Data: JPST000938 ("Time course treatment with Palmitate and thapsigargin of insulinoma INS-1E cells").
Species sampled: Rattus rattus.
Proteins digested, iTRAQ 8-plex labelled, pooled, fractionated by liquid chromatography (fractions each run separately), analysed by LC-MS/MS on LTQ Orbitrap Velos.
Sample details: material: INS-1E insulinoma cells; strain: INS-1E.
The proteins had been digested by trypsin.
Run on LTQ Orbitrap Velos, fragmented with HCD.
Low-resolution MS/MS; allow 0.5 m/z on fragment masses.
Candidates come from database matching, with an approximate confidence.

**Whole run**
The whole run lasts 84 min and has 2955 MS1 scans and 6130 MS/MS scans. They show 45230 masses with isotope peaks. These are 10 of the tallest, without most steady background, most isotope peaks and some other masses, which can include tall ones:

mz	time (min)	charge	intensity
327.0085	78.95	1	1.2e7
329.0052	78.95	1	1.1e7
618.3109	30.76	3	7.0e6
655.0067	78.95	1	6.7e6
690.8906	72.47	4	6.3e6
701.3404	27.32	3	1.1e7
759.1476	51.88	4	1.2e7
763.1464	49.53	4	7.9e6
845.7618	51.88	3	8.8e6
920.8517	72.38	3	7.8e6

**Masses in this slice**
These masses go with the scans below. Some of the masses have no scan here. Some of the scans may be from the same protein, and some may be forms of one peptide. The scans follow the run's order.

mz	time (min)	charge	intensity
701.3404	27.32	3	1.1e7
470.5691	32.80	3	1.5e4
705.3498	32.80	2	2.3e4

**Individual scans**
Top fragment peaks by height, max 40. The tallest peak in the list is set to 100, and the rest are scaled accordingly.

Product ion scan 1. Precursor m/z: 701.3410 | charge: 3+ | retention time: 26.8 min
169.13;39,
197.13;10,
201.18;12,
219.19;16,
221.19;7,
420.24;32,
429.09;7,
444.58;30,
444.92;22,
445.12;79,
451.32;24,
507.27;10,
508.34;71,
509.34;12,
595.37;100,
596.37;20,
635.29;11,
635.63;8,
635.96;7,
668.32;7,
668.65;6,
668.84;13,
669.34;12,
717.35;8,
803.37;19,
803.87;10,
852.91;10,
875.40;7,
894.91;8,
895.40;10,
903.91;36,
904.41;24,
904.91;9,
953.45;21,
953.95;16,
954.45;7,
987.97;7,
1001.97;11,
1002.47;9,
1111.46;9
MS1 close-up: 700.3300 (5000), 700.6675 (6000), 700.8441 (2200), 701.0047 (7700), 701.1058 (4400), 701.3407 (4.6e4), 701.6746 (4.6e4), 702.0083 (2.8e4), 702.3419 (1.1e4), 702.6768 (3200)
Labelled peaks: y1 +K(+304.21) at 451.32 | y9²⁺ at 668.32 | y10²⁺ +P at 717.35 | b3 +(+304.21)-M(+15.99)GC(+57.02) at 669.34 | b7 at 1111.46 | y8-H2O²⁺ at 595.37
Peptide: (+304.21)-M(+15.99)GC(+57.02)PQC(+57.02)GHVSSEK(+304.21) selected as M+1
Confidence in the match: fair
Source protein: Ring finger protein 213 (Rnf213, A0A8I6AKP6, Rattus norvegicus), if the peptide is right

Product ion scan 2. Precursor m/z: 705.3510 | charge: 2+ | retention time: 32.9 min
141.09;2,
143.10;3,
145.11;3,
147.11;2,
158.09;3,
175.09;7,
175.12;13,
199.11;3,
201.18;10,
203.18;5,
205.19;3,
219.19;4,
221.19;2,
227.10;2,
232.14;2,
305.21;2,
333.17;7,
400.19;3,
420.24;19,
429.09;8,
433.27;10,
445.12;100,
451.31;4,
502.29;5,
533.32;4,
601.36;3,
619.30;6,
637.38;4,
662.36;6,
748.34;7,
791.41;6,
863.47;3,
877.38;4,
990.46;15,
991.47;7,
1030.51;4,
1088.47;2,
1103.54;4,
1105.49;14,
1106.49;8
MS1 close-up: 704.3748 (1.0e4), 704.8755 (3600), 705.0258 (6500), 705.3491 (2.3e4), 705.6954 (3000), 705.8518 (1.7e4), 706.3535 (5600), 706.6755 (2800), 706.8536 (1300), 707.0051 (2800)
Labelled peaks: y1 +R at 175.12 | y4 +TQE at 533.32 | y5 +E at 662.36 | y6 +E at 791.41 | b1 +(+304.21)-Q at 433.27 | b2 +W at 619.30 | b3 +E at 748.34 | b4 +E at 877.38 | b6 +TQ at 1106.49 | y1-NH3 at 158.09 | b2-H2O at 601.36 | b6-H2O at 1088.47
Peptide: (+304.21)-QWEETQER
Confidence in the match: firm
Source protein: A disintegrin and metalloproteinase with thrombospondin motifs 5 (Adamts5, Q6TY19, Rattus norvegicus)

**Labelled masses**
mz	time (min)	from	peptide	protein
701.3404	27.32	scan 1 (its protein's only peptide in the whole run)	(+304.21)-M(+15.99)GC(+57.02)PQC(+57.02)GHVSSEK(+304.21) selected as M+1 (uncertain)	Rnf213, if the peptide is right (rests on one peptide)
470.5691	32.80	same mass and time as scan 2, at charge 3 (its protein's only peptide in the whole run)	(+304.21)-QWEETQER	Adamts5 (rests on one peptide)
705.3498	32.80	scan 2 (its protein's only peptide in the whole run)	(+304.21)-QWEETQER	Adamts5 (rests on one peptide)